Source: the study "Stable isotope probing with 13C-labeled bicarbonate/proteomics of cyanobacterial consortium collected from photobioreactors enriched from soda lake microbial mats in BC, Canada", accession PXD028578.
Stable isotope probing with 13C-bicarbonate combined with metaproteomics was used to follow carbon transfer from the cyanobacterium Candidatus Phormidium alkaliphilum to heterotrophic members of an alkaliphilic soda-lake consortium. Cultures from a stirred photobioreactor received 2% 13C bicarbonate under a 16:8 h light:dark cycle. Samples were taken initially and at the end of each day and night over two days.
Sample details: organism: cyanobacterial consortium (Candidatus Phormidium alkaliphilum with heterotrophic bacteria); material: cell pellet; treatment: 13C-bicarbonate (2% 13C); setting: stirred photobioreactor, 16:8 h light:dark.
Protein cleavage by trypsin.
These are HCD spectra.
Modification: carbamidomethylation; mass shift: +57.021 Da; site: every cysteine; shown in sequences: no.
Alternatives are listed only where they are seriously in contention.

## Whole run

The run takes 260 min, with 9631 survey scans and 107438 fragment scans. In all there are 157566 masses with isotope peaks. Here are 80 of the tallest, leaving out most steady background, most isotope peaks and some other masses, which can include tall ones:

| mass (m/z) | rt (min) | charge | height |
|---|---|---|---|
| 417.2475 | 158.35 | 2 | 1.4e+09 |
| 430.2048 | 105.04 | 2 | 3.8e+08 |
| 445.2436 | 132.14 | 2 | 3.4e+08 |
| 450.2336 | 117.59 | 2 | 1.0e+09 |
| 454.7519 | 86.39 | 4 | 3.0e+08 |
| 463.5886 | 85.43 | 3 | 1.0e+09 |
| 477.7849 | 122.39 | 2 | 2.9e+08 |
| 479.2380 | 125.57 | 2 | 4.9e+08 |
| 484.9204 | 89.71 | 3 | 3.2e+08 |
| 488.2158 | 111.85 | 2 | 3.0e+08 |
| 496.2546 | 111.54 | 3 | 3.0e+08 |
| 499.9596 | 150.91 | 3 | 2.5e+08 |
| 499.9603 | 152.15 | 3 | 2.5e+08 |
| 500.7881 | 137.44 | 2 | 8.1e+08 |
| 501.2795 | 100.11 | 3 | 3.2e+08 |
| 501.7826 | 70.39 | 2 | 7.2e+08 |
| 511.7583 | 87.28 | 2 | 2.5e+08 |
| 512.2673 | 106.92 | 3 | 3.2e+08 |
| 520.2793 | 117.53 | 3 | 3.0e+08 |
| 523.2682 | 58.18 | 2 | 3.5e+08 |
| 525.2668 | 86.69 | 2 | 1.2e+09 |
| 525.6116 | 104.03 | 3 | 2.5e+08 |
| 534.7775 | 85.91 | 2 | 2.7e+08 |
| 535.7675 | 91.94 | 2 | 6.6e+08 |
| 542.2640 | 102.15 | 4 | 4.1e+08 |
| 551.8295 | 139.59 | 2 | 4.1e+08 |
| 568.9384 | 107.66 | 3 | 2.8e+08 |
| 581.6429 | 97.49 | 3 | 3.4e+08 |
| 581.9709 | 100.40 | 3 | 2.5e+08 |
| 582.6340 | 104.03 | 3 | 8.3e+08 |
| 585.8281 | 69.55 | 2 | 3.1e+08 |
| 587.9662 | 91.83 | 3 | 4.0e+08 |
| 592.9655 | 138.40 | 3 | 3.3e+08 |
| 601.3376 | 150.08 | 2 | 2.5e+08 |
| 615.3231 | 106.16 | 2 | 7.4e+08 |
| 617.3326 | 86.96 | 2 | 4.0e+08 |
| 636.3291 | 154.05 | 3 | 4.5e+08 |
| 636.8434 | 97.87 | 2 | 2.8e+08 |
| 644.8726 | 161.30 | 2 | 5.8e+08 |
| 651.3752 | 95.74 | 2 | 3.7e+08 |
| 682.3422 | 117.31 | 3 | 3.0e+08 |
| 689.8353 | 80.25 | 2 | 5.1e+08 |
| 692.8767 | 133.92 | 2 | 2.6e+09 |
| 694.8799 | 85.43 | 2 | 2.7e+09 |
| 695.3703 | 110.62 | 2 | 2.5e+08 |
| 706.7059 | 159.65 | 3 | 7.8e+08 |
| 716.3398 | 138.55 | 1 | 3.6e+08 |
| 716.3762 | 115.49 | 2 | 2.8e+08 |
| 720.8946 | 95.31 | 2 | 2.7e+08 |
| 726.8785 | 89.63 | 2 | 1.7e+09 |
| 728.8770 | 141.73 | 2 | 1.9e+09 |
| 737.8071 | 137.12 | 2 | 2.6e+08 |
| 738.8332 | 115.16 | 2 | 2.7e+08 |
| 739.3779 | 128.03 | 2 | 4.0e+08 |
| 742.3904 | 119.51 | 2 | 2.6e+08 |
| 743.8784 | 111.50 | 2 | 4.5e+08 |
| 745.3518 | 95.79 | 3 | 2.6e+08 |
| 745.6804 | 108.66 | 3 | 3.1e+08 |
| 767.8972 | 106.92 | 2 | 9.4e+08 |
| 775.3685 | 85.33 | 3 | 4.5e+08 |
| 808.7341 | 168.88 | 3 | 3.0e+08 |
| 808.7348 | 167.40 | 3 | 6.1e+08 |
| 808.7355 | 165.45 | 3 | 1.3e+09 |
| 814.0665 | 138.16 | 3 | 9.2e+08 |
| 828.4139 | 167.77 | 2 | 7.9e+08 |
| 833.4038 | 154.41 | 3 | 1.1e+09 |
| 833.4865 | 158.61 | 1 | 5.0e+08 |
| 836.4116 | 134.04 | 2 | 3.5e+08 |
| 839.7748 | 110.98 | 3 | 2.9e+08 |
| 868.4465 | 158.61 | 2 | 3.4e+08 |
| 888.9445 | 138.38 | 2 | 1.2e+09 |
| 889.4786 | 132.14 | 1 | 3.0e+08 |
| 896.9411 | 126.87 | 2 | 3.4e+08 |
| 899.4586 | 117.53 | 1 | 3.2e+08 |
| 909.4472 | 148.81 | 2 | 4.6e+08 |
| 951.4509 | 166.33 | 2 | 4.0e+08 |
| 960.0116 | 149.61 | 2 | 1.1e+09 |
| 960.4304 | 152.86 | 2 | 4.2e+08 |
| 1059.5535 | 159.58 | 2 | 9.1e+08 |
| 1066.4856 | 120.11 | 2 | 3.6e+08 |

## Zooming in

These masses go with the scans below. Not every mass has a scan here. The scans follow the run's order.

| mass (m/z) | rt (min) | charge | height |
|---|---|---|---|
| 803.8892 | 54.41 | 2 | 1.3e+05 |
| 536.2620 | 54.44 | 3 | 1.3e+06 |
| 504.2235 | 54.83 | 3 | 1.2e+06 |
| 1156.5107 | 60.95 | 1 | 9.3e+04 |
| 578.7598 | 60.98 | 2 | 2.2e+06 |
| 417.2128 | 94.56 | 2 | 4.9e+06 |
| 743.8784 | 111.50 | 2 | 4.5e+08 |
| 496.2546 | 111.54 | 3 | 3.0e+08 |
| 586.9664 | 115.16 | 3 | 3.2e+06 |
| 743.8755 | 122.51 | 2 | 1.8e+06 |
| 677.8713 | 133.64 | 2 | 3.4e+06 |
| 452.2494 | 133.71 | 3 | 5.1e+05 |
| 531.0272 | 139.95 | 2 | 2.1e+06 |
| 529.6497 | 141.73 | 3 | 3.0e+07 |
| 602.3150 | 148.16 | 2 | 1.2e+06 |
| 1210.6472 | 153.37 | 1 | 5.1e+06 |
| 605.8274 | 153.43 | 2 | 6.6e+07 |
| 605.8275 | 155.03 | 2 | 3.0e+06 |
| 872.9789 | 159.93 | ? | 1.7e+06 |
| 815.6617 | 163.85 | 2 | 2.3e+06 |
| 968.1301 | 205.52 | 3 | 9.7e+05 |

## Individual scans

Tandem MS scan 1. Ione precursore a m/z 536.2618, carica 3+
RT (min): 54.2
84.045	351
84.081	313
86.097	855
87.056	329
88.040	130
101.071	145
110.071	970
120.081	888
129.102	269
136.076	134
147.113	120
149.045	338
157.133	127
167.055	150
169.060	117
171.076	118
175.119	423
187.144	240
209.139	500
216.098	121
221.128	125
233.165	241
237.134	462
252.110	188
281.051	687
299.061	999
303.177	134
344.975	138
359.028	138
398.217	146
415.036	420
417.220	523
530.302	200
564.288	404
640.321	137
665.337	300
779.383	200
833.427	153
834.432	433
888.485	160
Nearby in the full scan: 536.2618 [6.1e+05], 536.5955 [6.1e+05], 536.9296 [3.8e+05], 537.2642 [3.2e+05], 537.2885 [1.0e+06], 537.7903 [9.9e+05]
Rank 1: FIHNQSTNTFNQR
Match probability: 99%
Other contenders: none found
Fragment matches:
84.045	351 immonium Q-17
84.081	313 unknown
86.097	855 immonium L/I
87.056	329 immonium N
88.040	130 unknown
101.071	145 immonium Q
110.071	970 immonium H
120.081	888 immonium F
129.102	269 unknown
136.076	134 unknown
147.113	120 unknown
149.045	338 unknown
157.133	127 unknown
167.055	150 unknown
169.060	117 unknown
171.076	118 unknown
175.119	423 y1
187.144	240 unknown
209.139	500 unknown
216.098	121 internal QS
221.128	125 unknown
233.165	241 a2
237.134	462 unknown
252.110	188 internal HN
281.051	687 unknown
299.061	999 unknown
303.177	134 y2
344.975	138 unknown
359.028	138 unknown
398.217	146 b3
415.036	420 unknown
417.220	523 y3
530.302	200 unknown
564.288	404 y4
640.321	137 b5
665.337	300 y5
779.383	200 y6
833.427	153 unknown
834.432	433 unknown
888.485	160 unknown

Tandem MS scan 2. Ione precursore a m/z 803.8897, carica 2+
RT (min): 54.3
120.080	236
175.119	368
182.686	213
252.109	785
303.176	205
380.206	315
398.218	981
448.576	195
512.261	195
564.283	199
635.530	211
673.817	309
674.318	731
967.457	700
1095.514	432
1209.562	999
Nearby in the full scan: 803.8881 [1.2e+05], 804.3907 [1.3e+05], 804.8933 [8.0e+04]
The same neutral mass as scan 1, at another charge and at about the same time. Recurring here: that scan's b3, y1, y2 and y4.
Rank 1: FIHNQSTNTFNQR
Match probability: 99%
Other contenders: none found
Fragment matches:
120.080	236 immonium F
175.119	368 y1
182.686	213 unknown
252.109	785 internal HN
303.176	205 y2
380.206	315 b3-18
398.218	981 b3
448.576	195 unknown
512.261	195 b4
564.283	199 y4
635.530	211 unknown
673.817	309 y11^2+
674.318	731 unknown
967.457	700 y8
1095.514	432 y9
1209.562	999 y10

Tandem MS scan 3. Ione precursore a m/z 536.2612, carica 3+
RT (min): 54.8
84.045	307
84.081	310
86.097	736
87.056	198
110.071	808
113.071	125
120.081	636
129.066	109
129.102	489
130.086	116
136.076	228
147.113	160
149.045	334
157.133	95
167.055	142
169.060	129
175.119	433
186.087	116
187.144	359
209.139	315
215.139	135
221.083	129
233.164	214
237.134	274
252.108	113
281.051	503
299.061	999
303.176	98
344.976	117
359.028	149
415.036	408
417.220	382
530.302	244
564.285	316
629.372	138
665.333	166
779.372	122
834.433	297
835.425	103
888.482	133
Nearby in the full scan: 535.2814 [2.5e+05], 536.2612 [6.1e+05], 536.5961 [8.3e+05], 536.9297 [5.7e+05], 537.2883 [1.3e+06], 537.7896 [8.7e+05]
The same precursor as scan 1. Recurring here: that scan's y1, y2, y3, y4, y5 and y6.
Rank 1: FIHNQSTNTFNQR
Match probability: 99%
Other contenders: none found
Fragment matches:
84.045	307 immonium Q-17
84.081	310 unknown
86.097	736 immonium L/I
87.056	198 immonium N
110.071	808 immonium H
113.071	125 unknown
120.081	636 immonium F
129.066	109 unknown
129.102	489 unknown
130.086	116 unknown
136.076	228 unknown
147.113	160 unknown
149.045	334 unknown
157.133	95 unknown
167.055	142 unknown
169.060	129 unknown
175.119	433 y1
186.087	116 unknown
187.144	359 unknown
209.139	315 unknown
215.139	135 unknown
221.083	129 unknown
233.164	214 a2
237.134	274 unknown
252.108	113 unknown
281.051	503 unknown
299.061	999 unknown
303.176	98 y2
344.976	117 unknown
359.028	149 unknown
415.036	408 unknown
417.220	382 y3
530.302	244 unknown
564.285	316 y4
629.372	138 unknown
665.333	166 y5
779.372	122 y6
834.433	297 unknown
835.425	103 unknown
888.482	133 unknown

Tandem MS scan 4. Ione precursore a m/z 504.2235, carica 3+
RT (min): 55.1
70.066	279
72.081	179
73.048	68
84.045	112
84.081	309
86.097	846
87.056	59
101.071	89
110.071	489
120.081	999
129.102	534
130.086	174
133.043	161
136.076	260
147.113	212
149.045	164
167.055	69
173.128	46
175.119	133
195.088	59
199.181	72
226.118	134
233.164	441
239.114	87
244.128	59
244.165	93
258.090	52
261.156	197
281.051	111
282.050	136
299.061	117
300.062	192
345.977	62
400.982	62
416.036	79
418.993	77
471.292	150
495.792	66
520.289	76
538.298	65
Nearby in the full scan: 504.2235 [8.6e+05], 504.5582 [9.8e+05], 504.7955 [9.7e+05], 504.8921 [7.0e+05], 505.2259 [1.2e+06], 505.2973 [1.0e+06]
Rank 1: FICPCHGSQYNK
Match probability: 60%
Other contenders: another sequence or form (40%)
Fragment matches:
70.066	279 immonium P
72.081	179 unknown
73.048	68 unknown
84.045	112 immonium Q-17
84.081	309 immonium K-17
86.097	846 immonium L/I
87.056	59 immonium N
101.071	89 immonium Q
110.071	489 immonium H
120.081	999 immonium F
129.102	534 y1-18
130.086	174 y1-17
133.043	161 immonium C(cam)
136.076	260 immonium Y
147.113	212 y1
149.045	164 unknown
167.055	69 unknown
173.128	46 unknown
175.119	133 unknown
195.088	59 internal HG
199.181	72 unknown
226.118	134 unknown
233.164	441 a2
239.114	87 unknown
244.128	59 y2-17
244.165	93 unknown
258.090	52 internal CP
261.156	197 b2
281.051	111 unknown
282.050	136 unknown
299.061	117 unknown
300.062	192 unknown
345.977	62 unknown
400.982	62 unknown
416.036	79 unknown
418.993	77 unknown
471.292	150 unknown
495.792	66 unknown
520.289	76 unknown
538.298	65 unknown

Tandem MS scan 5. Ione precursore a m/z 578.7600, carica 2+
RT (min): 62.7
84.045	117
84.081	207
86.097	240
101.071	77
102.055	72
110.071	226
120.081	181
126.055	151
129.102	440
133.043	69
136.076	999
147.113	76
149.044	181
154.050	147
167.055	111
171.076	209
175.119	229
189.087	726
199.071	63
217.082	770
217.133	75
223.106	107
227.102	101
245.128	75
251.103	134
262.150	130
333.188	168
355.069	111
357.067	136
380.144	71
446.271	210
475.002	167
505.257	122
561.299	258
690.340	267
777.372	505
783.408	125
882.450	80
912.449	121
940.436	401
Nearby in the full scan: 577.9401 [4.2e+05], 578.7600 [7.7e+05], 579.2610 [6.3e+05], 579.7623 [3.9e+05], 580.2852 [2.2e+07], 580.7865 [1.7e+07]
Rank 1: SEYSEDIASR
Match probability: 99%
Other contenders: none found
Fragment matches:
84.045	117 immonium E-18
84.081	207 unknown
86.097	240 immonium L/I
101.071	77 unknown
102.055	72 immonium E
110.071	226 unknown
120.081	181 unknown
126.055	151 unknown
129.102	440 unknown
133.043	69 unknown
136.076	999 immonium Y
147.113	76 unknown
149.044	181 unknown
154.050	147 unknown
167.055	111 unknown
171.076	209 unknown
175.119	229 y1
189.087	726 a2
199.071	63 b2-18
217.082	770 b2
217.133	75 unknown
223.106	107 internal YS-28
227.102	101 unknown
245.128	75 unknown
251.103	134 internal YS
262.150	130 y2
333.188	168 y3
355.069	111 unknown
357.067	136 unknown
380.144	71 b3
446.271	210 y4
475.002	167 unknown
505.257	122 unknown
561.299	258 y5
690.340	267 y6
777.372	505 y7
783.408	125 unknown
882.450	80 unknown
912.449	121 unknown
940.436	401 y8

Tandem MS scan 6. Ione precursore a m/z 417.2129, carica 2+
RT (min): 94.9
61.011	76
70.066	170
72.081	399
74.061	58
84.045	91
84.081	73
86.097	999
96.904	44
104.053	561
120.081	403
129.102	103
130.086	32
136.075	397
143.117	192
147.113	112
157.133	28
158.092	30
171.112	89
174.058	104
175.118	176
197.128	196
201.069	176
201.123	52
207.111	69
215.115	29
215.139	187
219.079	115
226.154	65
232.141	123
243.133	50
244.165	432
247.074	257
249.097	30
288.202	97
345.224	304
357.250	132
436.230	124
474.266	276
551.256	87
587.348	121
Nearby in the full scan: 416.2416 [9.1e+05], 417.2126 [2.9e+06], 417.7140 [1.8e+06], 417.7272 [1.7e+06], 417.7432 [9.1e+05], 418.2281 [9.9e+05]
Rank 1: DMLEVAR
Match probability: 95%
Other contenders: none found
Fragment matches:
61.011	76 unknown
70.066	170 unknown
72.081	399 immonium V
74.061	58 unknown
84.045	91 immonium E-18
84.081	73 unknown
86.097	999 immonium L/I
96.904	44 unknown
104.053	561 immonium M
120.081	403 unknown
129.102	103 unknown
130.086	32 unknown
136.075	397 unknown
143.117	192 internal VA-28
147.113	112 unknown
157.133	28 unknown
158.092	30 y1-17
171.112	89 internal VA
174.058	104 unknown
175.118	176 y1
197.128	196 unknown
201.069	176 unknown
201.123	52 unknown
207.111	69 unknown
215.115	29 unknown
215.139	187 internal LE-28
219.079	115 a2
226.154	65 unknown
232.141	123 unknown
243.133	50 internal LE
244.165	432 unknown
247.074	257 b2
249.097	30 unknown
288.202	97 unknown
345.224	304 y3
357.250	132 unknown
436.230	124 unknown
474.266	276 y4
551.256	87 unknown
587.348	121 y5

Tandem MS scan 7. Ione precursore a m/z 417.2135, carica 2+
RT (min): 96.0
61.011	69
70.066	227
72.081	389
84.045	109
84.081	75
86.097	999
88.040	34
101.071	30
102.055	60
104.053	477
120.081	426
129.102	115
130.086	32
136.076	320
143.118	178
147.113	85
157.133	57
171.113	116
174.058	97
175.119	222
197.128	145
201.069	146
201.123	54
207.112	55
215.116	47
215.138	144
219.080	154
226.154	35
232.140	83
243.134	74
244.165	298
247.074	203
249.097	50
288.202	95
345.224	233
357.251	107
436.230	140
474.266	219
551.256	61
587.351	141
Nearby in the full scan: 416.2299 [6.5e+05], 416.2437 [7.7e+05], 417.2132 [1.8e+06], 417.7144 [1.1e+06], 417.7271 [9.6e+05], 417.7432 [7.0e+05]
The same precursor as scan 6. Shared peaks include that scan's b2, y1, y3, y4 and y5.
Rank 1: DMLEVAR
Match probability: 90%
Other contenders: none found
Fragment matches:
61.011	69 unknown
70.066	227 unknown
72.081	389 immonium V
84.045	109 immonium E-18
84.081	75 unknown
86.097	999 immonium L/I
88.040	34 a1
101.071	30 unknown
102.055	60 immonium E
104.053	477 immonium M
120.081	426 unknown
129.102	115 unknown
130.086	32 unknown
136.076	320 unknown
143.118	178 internal VA-28
147.113	85 unknown
157.133	57 unknown
171.113	116 internal VA
174.058	97 unknown
175.119	222 y1
197.128	145 unknown
201.069	146 unknown
201.123	54 unknown
207.112	55 unknown
215.116	47 unknown
215.138	144 internal LE-28
219.080	154 a2
226.154	35 unknown
232.140	83 unknown
243.134	74 internal LE
244.165	298 unknown
247.074	203 b2
249.097	50 unknown
288.202	95 unknown
345.224	233 y3
357.251	107 unknown
436.230	140 unknown
474.266	219 y4
551.256	61 unknown
587.351	141 y5

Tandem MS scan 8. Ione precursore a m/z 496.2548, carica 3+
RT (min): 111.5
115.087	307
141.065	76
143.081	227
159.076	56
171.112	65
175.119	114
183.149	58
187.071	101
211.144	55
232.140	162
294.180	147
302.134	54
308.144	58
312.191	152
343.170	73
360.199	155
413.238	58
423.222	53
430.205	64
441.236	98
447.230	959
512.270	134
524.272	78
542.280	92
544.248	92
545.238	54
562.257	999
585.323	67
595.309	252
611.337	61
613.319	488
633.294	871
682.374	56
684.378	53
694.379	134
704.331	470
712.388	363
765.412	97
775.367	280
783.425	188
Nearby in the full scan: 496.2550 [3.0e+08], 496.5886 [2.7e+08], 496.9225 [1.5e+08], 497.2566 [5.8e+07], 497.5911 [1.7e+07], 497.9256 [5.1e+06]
Rank 1: TPLTEAVAAADSQGR
Match probability: 98%
Other contenders: none found
Fragment matches:
115.087	307 internal AA-28
141.065	76 unknown
143.081	227 internal AA
159.076	56 internal AD-28
171.112	65 a2
175.119	114 y1
183.149	58 internal PL-28
187.071	101 internal AD
211.144	55 internal PL
232.140	162 y2
294.180	147 b3-18
302.134	54 internal TEA
308.144	58 y6-18^2+
312.191	152 b3
343.170	73 y3-17
360.199	155 y3
413.238	58 b4
423.222	53 unknown
430.205	64 y4-17
441.236	98 internal PLTE
447.230	959 y4
512.270	134 internal PLTEA
524.272	78 b5-18
542.280	92 b5
544.248	92 y5-18
545.238	54 unknown
562.257	999 y5
585.323	67 a6
595.309	252 b6-18
611.337	61 internal PLTEAV
613.319	488 b6
633.294	871 y6
682.374	56 unknown
684.378	53 unknown
694.379	134 b7-18
704.331	470 y7
712.388	363 b7
765.412	97 b8-18
775.367	280 y8
783.425	188 b8

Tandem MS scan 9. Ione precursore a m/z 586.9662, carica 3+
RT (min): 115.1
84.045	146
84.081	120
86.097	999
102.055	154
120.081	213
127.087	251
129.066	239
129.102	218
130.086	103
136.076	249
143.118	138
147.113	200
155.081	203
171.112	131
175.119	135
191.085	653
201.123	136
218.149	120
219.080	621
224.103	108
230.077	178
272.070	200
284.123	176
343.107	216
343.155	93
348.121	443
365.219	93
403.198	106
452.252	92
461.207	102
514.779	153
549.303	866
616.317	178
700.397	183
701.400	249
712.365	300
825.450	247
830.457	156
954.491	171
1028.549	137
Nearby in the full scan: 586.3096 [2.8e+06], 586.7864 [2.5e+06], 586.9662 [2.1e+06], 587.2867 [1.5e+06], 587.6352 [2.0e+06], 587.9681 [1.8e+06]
Rank 1: ECAVTGIPTTIGFHQK
Match probability: 90%
Other contenders: none found
Fragment matches:
84.045	146 immonium E-18
84.081	120 immonium K-17
86.097	999 immonium L/I
102.055	154 a1
120.081	213 immonium F
127.087	251 unknown
129.066	239 unknown
129.102	218 y1-18
130.086	103 y1-17
136.076	249 unknown
143.118	138 unknown
147.113	200 y1
155.081	203 unknown
171.112	131 unknown
175.119	135 unknown
191.085	653 unknown
201.123	136 unknown
218.149	120 unknown
219.080	621 unknown
224.103	108 unknown
230.077	178 unknown
272.070	200 b2-18
284.123	176 unknown
343.107	216 b3-18
343.155	93 unknown
348.121	443 unknown
365.219	93 unknown
403.198	106 unknown
452.252	92 unknown
461.207	102 unknown
514.779	153 y9^2+
549.303	866 unknown
616.317	178 y5
700.397	183 unknown
701.400	249 unknown
712.365	300 unknown
825.450	247 unknown
830.457	156 y7
954.491	171 unknown
1028.549	137 y9
Likely co-fragmented peptide: M[Oxidation]AELYPSFAK (2+, m/z 586.79): 218.149 y2 | 219.080 b2 | 348.121 b3 | 365.219 y3 | 452.252 y4 | 461.207 b4 | 549.303 y5 | 712.365 y6 | 825.450 y7 | 954.491 y8

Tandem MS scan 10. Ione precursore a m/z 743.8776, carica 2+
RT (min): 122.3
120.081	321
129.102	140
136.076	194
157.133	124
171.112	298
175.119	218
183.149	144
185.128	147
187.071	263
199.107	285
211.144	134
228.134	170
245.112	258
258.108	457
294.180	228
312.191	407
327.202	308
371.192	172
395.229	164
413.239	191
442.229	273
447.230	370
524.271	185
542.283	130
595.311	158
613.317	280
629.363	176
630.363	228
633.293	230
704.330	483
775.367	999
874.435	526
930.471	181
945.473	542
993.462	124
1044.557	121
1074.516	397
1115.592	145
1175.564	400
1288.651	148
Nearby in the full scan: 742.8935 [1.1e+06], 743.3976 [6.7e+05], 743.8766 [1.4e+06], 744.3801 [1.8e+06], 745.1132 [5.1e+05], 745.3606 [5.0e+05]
The same neutral mass as scan 8, at another charge, but 11 min later. Shared peaks include that scan's b4, b5, b6, y1, y4, y6, y7 and y8.
Rank 1: TPLTEAVAAADSQGR
Match probability: 99%
Other contenders: none found
Fragment matches:
120.081	321 unknown
129.102	140 unknown
136.076	194 unknown
157.133	124 unknown
171.112	298 a2
175.119	218 y1
183.149	144 internal PL-28
185.128	147 unknown
187.071	263 internal AD
199.107	285 b2
211.144	134 internal PL
228.134	170 unknown
245.112	258 unknown
258.108	457 internal AAD
294.180	228 b3-18
312.191	407 b3
327.202	308 unknown
371.192	172 internal EAVA
395.229	164 b4-18
413.239	191 b4
442.229	273 unknown
447.230	370 y4
524.271	185 b5-18
542.283	130 b5
595.311	158 b6-18
613.317	280 b6
629.363	176 unknown
630.363	228 unknown
633.293	230 y6
704.330	483 y7
775.367	999 y8
874.435	526 y9
930.471	181 unknown
945.473	542 y10
993.462	124 unknown
1044.557	121 unknown
1074.516	397 y11
1115.592	145 unknown
1175.564	400 y12
1288.651	148 y13

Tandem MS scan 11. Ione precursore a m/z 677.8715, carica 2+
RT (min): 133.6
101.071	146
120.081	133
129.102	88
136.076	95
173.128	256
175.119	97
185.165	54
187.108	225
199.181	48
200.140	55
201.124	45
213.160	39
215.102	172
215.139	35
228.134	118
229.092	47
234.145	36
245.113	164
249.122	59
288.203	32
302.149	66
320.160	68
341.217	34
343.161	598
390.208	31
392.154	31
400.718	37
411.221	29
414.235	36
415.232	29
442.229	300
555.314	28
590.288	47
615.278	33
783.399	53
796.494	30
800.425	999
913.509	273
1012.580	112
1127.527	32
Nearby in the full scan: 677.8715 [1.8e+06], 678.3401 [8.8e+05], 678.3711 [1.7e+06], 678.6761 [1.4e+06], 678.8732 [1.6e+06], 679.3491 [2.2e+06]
Rank 1: DVQVLPIAENTR
Match probability: 99%
Other contenders: none found
Fragment matches:
101.071	146 immonium Q
120.081	133 unknown
129.102	88 unknown
136.076	95 unknown
173.128	256 unknown
175.119	97 y1
185.165	54 internal VL-28
187.108	225 a2
199.181	48 unknown
200.140	55 internal VQ-28
201.124	45 unknown
213.160	39 internal VL
215.102	172 b2
215.139	35 unknown
228.134	118 internal VQ
229.092	47 unknown
234.145	36 unknown
245.113	164 unknown
249.122	59 unknown
288.203	32 unknown
302.149	66 unknown
320.160	68 unknown
341.217	34 internal QVL
343.161	598 b3
390.208	31 y3
392.154	31 unknown
400.718	37 y7^2+
411.221	29 internal PIAE
414.235	36 a4
415.232	29 unknown
442.229	300 b4
555.314	28 b5
590.288	47 y5
615.278	33 unknown
783.399	53 y7-17
796.494	30 unknown
800.425	999 y7
913.509	273 y8
1012.580	112 y9
1127.527	32 unknown

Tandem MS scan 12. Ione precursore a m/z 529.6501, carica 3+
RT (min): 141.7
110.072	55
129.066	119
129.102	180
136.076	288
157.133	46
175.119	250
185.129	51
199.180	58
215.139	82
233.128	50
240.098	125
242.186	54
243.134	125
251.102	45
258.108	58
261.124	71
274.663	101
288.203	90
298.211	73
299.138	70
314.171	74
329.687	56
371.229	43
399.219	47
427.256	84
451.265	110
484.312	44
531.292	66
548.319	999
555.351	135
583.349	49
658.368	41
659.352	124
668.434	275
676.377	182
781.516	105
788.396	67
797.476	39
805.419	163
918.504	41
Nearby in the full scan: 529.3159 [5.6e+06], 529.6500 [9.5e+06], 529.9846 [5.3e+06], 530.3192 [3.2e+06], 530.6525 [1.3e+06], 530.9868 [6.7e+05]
Rank 1: no peptide assigned

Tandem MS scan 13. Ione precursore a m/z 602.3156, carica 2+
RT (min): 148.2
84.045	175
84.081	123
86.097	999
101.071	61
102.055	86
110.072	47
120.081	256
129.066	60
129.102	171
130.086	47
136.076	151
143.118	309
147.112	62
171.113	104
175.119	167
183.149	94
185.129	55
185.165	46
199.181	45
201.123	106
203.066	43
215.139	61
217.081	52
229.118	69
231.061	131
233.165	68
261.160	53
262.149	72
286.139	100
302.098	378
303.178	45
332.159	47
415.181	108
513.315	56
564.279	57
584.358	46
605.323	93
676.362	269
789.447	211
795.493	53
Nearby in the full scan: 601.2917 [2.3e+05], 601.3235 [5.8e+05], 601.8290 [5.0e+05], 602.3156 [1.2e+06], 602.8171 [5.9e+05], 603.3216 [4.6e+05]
Rank 1: DDALIATLESR
Match probability: 99%
Other contenders: none found
Fragment matches:
84.045	175 immonium E-18
84.081	123 unknown
86.097	999 immonium L/I
101.071	61 unknown
102.055	86 immonium E
110.072	47 unknown
120.081	256 unknown
129.066	60 unknown
129.102	171 unknown
130.086	47 unknown
136.076	151 unknown
143.118	309 unknown
147.112	62 unknown
171.113	104 unknown
175.119	167 y1
183.149	94 unknown
185.129	55 internal AL
185.165	46 unknown
199.181	45 unknown
201.123	106 unknown
203.066	43 a2
215.139	61 internal TL
217.081	52 internal ES
229.118	69 unknown
231.061	131 b2
233.165	68 unknown
261.160	53 unknown
262.149	72 y2
286.139	100 unknown
302.098	378 b3
303.178	45 unknown
332.159	47 unknown
415.181	108 b4
513.315	56 unknown
564.279	57 unknown
584.358	46 unknown
605.323	93 y5
676.362	269 y6
789.447	211 y7
795.493	53 unknown

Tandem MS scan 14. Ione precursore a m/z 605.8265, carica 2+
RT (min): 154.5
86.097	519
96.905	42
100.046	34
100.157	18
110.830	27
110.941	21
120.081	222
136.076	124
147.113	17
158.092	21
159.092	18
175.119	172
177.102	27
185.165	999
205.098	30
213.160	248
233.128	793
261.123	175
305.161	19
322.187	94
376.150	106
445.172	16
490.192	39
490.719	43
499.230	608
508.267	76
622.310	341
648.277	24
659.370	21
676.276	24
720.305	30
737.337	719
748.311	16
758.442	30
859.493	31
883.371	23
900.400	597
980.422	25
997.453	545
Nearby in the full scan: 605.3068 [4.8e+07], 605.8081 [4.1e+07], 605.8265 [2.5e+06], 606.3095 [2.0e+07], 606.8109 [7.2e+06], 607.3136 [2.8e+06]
Rank 1: FGFTVDNVLAK
Match probability: 90%
Other contenders: none found
Fragment matches:
86.097	519 immonium L/I
96.905	42 unknown
100.046	34 unknown
100.157	18 unknown
110.830	27 unknown
110.941	21 unknown
120.081	222 immonium F
136.076	124 unknown
147.113	17 y1
158.092	21 unknown
159.092	18 unknown
175.119	172 unknown
177.102	27 a2
185.165	999 unknown
205.098	30 b2
213.160	248 unknown
233.128	793 unknown
261.123	175 unknown
305.161	19 unknown
322.187	94 unknown
376.150	106 unknown
445.172	16 unknown
490.192	39 unknown
490.719	43 unknown
499.230	608 unknown
508.267	76 unknown
622.310	341 unknown
648.277	24 unknown
659.370	21 y6
676.276	24 unknown
720.305	30 unknown
737.337	719 unknown
748.311	16 unknown
758.442	30 y7
859.493	31 y8
883.371	23 unknown
900.400	597 unknown
980.422	25 unknown
997.453	545 unknown
Likely co-fragmented peptide: LVPYDNWFR (2+, m/z 605.31): 175.119 y1 | 213.160 b2 | 322.187 y2 | 508.267 y3 | 622.310 y4 | 737.337 y5 | 900.400 y6 | 997.453 y7

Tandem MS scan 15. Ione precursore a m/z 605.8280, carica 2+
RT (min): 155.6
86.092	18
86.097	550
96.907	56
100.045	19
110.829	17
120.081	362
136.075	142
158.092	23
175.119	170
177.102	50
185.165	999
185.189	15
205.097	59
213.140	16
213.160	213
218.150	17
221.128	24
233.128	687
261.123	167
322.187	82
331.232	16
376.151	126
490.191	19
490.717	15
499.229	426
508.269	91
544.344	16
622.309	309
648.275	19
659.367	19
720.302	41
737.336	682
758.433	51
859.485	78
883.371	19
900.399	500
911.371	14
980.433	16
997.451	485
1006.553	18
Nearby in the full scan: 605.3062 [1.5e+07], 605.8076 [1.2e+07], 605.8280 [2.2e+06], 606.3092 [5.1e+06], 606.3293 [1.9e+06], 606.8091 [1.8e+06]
The same precursor as scan 14. Recurring here: scan 14's b2, y6, y7 and y8.
Rank 1: FGFTVDNVLAK
Match probability: 99%
Other contenders: none found
Fragment matches:
86.092	18 unknown
86.097	550 immonium L/I
96.907	56 unknown
100.045	19 unknown
110.829	17 unknown
120.081	362 immonium F
136.075	142 unknown
158.092	23 unknown
175.119	170 unknown
177.102	50 a2
185.165	999 unknown
185.189	15 unknown
205.097	59 b2
213.140	16 unknown
213.160	213 unknown
218.150	17 y2
221.128	24 unknown
233.128	687 unknown
261.123	167 unknown
322.187	82 unknown
331.232	16 y3
376.151	126 unknown
490.191	19 unknown
490.717	15 unknown
499.229	426 unknown
508.269	91 unknown
544.344	16 y5
622.309	309 unknown
648.275	19 unknown
659.367	19 y6
720.302	41 unknown
737.336	682 unknown
758.433	51 y7
859.485	78 y8
883.371	19 unknown
900.399	500 unknown
911.371	14 unknown
980.433	16 unknown
997.451	485 unknown
1006.553	18 y9
Likely co-fragmented peptide: LVPYDNWFR (2+, m/z 605.31): 175.119 y1 | 213.160 b2 | 322.187 y2 | 622.309 y4 | 737.336 y5 | 900.399 y6 | 997.451 y7

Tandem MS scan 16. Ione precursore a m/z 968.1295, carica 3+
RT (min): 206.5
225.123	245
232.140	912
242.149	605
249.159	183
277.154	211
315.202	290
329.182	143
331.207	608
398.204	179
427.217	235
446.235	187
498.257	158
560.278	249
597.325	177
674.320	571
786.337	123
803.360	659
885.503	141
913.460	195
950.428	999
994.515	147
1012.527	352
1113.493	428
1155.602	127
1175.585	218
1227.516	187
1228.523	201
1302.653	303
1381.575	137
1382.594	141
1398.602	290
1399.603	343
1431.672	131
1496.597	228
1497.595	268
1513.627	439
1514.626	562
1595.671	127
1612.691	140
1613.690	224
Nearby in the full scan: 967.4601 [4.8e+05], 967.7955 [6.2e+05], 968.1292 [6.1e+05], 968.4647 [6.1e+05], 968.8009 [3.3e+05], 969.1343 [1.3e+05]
Rank 1: no peptide assigned

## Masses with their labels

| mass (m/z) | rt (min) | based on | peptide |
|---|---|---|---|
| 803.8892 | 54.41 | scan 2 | FIHNQSTNTFNQR |
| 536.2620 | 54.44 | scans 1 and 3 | FIHNQSTNTFNQR |
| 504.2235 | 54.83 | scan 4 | FICPCHGSQYNK (uncertain) |
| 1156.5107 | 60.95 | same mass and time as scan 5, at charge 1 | SEYSEDIASR |
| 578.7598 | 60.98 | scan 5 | SEYSEDIASR |
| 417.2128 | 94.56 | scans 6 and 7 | DMLEVAR |
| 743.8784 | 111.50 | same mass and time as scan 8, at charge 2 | TPLTEAVAAADSQGR |
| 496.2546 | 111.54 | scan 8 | TPLTEAVAAADSQGR |
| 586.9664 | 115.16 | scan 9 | ECAVTGIPTTIGFHQK |
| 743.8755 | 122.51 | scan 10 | TPLTEAVAAADSQGR |
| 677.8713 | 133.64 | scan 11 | DVQVLPIAENTR |
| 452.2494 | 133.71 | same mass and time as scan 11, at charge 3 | DVQVLPIAENTR |
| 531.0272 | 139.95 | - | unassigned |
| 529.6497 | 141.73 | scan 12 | unassigned |
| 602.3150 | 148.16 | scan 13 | DDALIATLESR |
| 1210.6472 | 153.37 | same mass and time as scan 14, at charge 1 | FGFTVDNVLAK |
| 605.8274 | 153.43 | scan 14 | FGFTVDNVLAK |
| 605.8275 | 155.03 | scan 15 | FGFTVDNVLAK |
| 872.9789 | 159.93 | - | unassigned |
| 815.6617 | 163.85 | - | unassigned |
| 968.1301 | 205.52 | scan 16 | unassigned |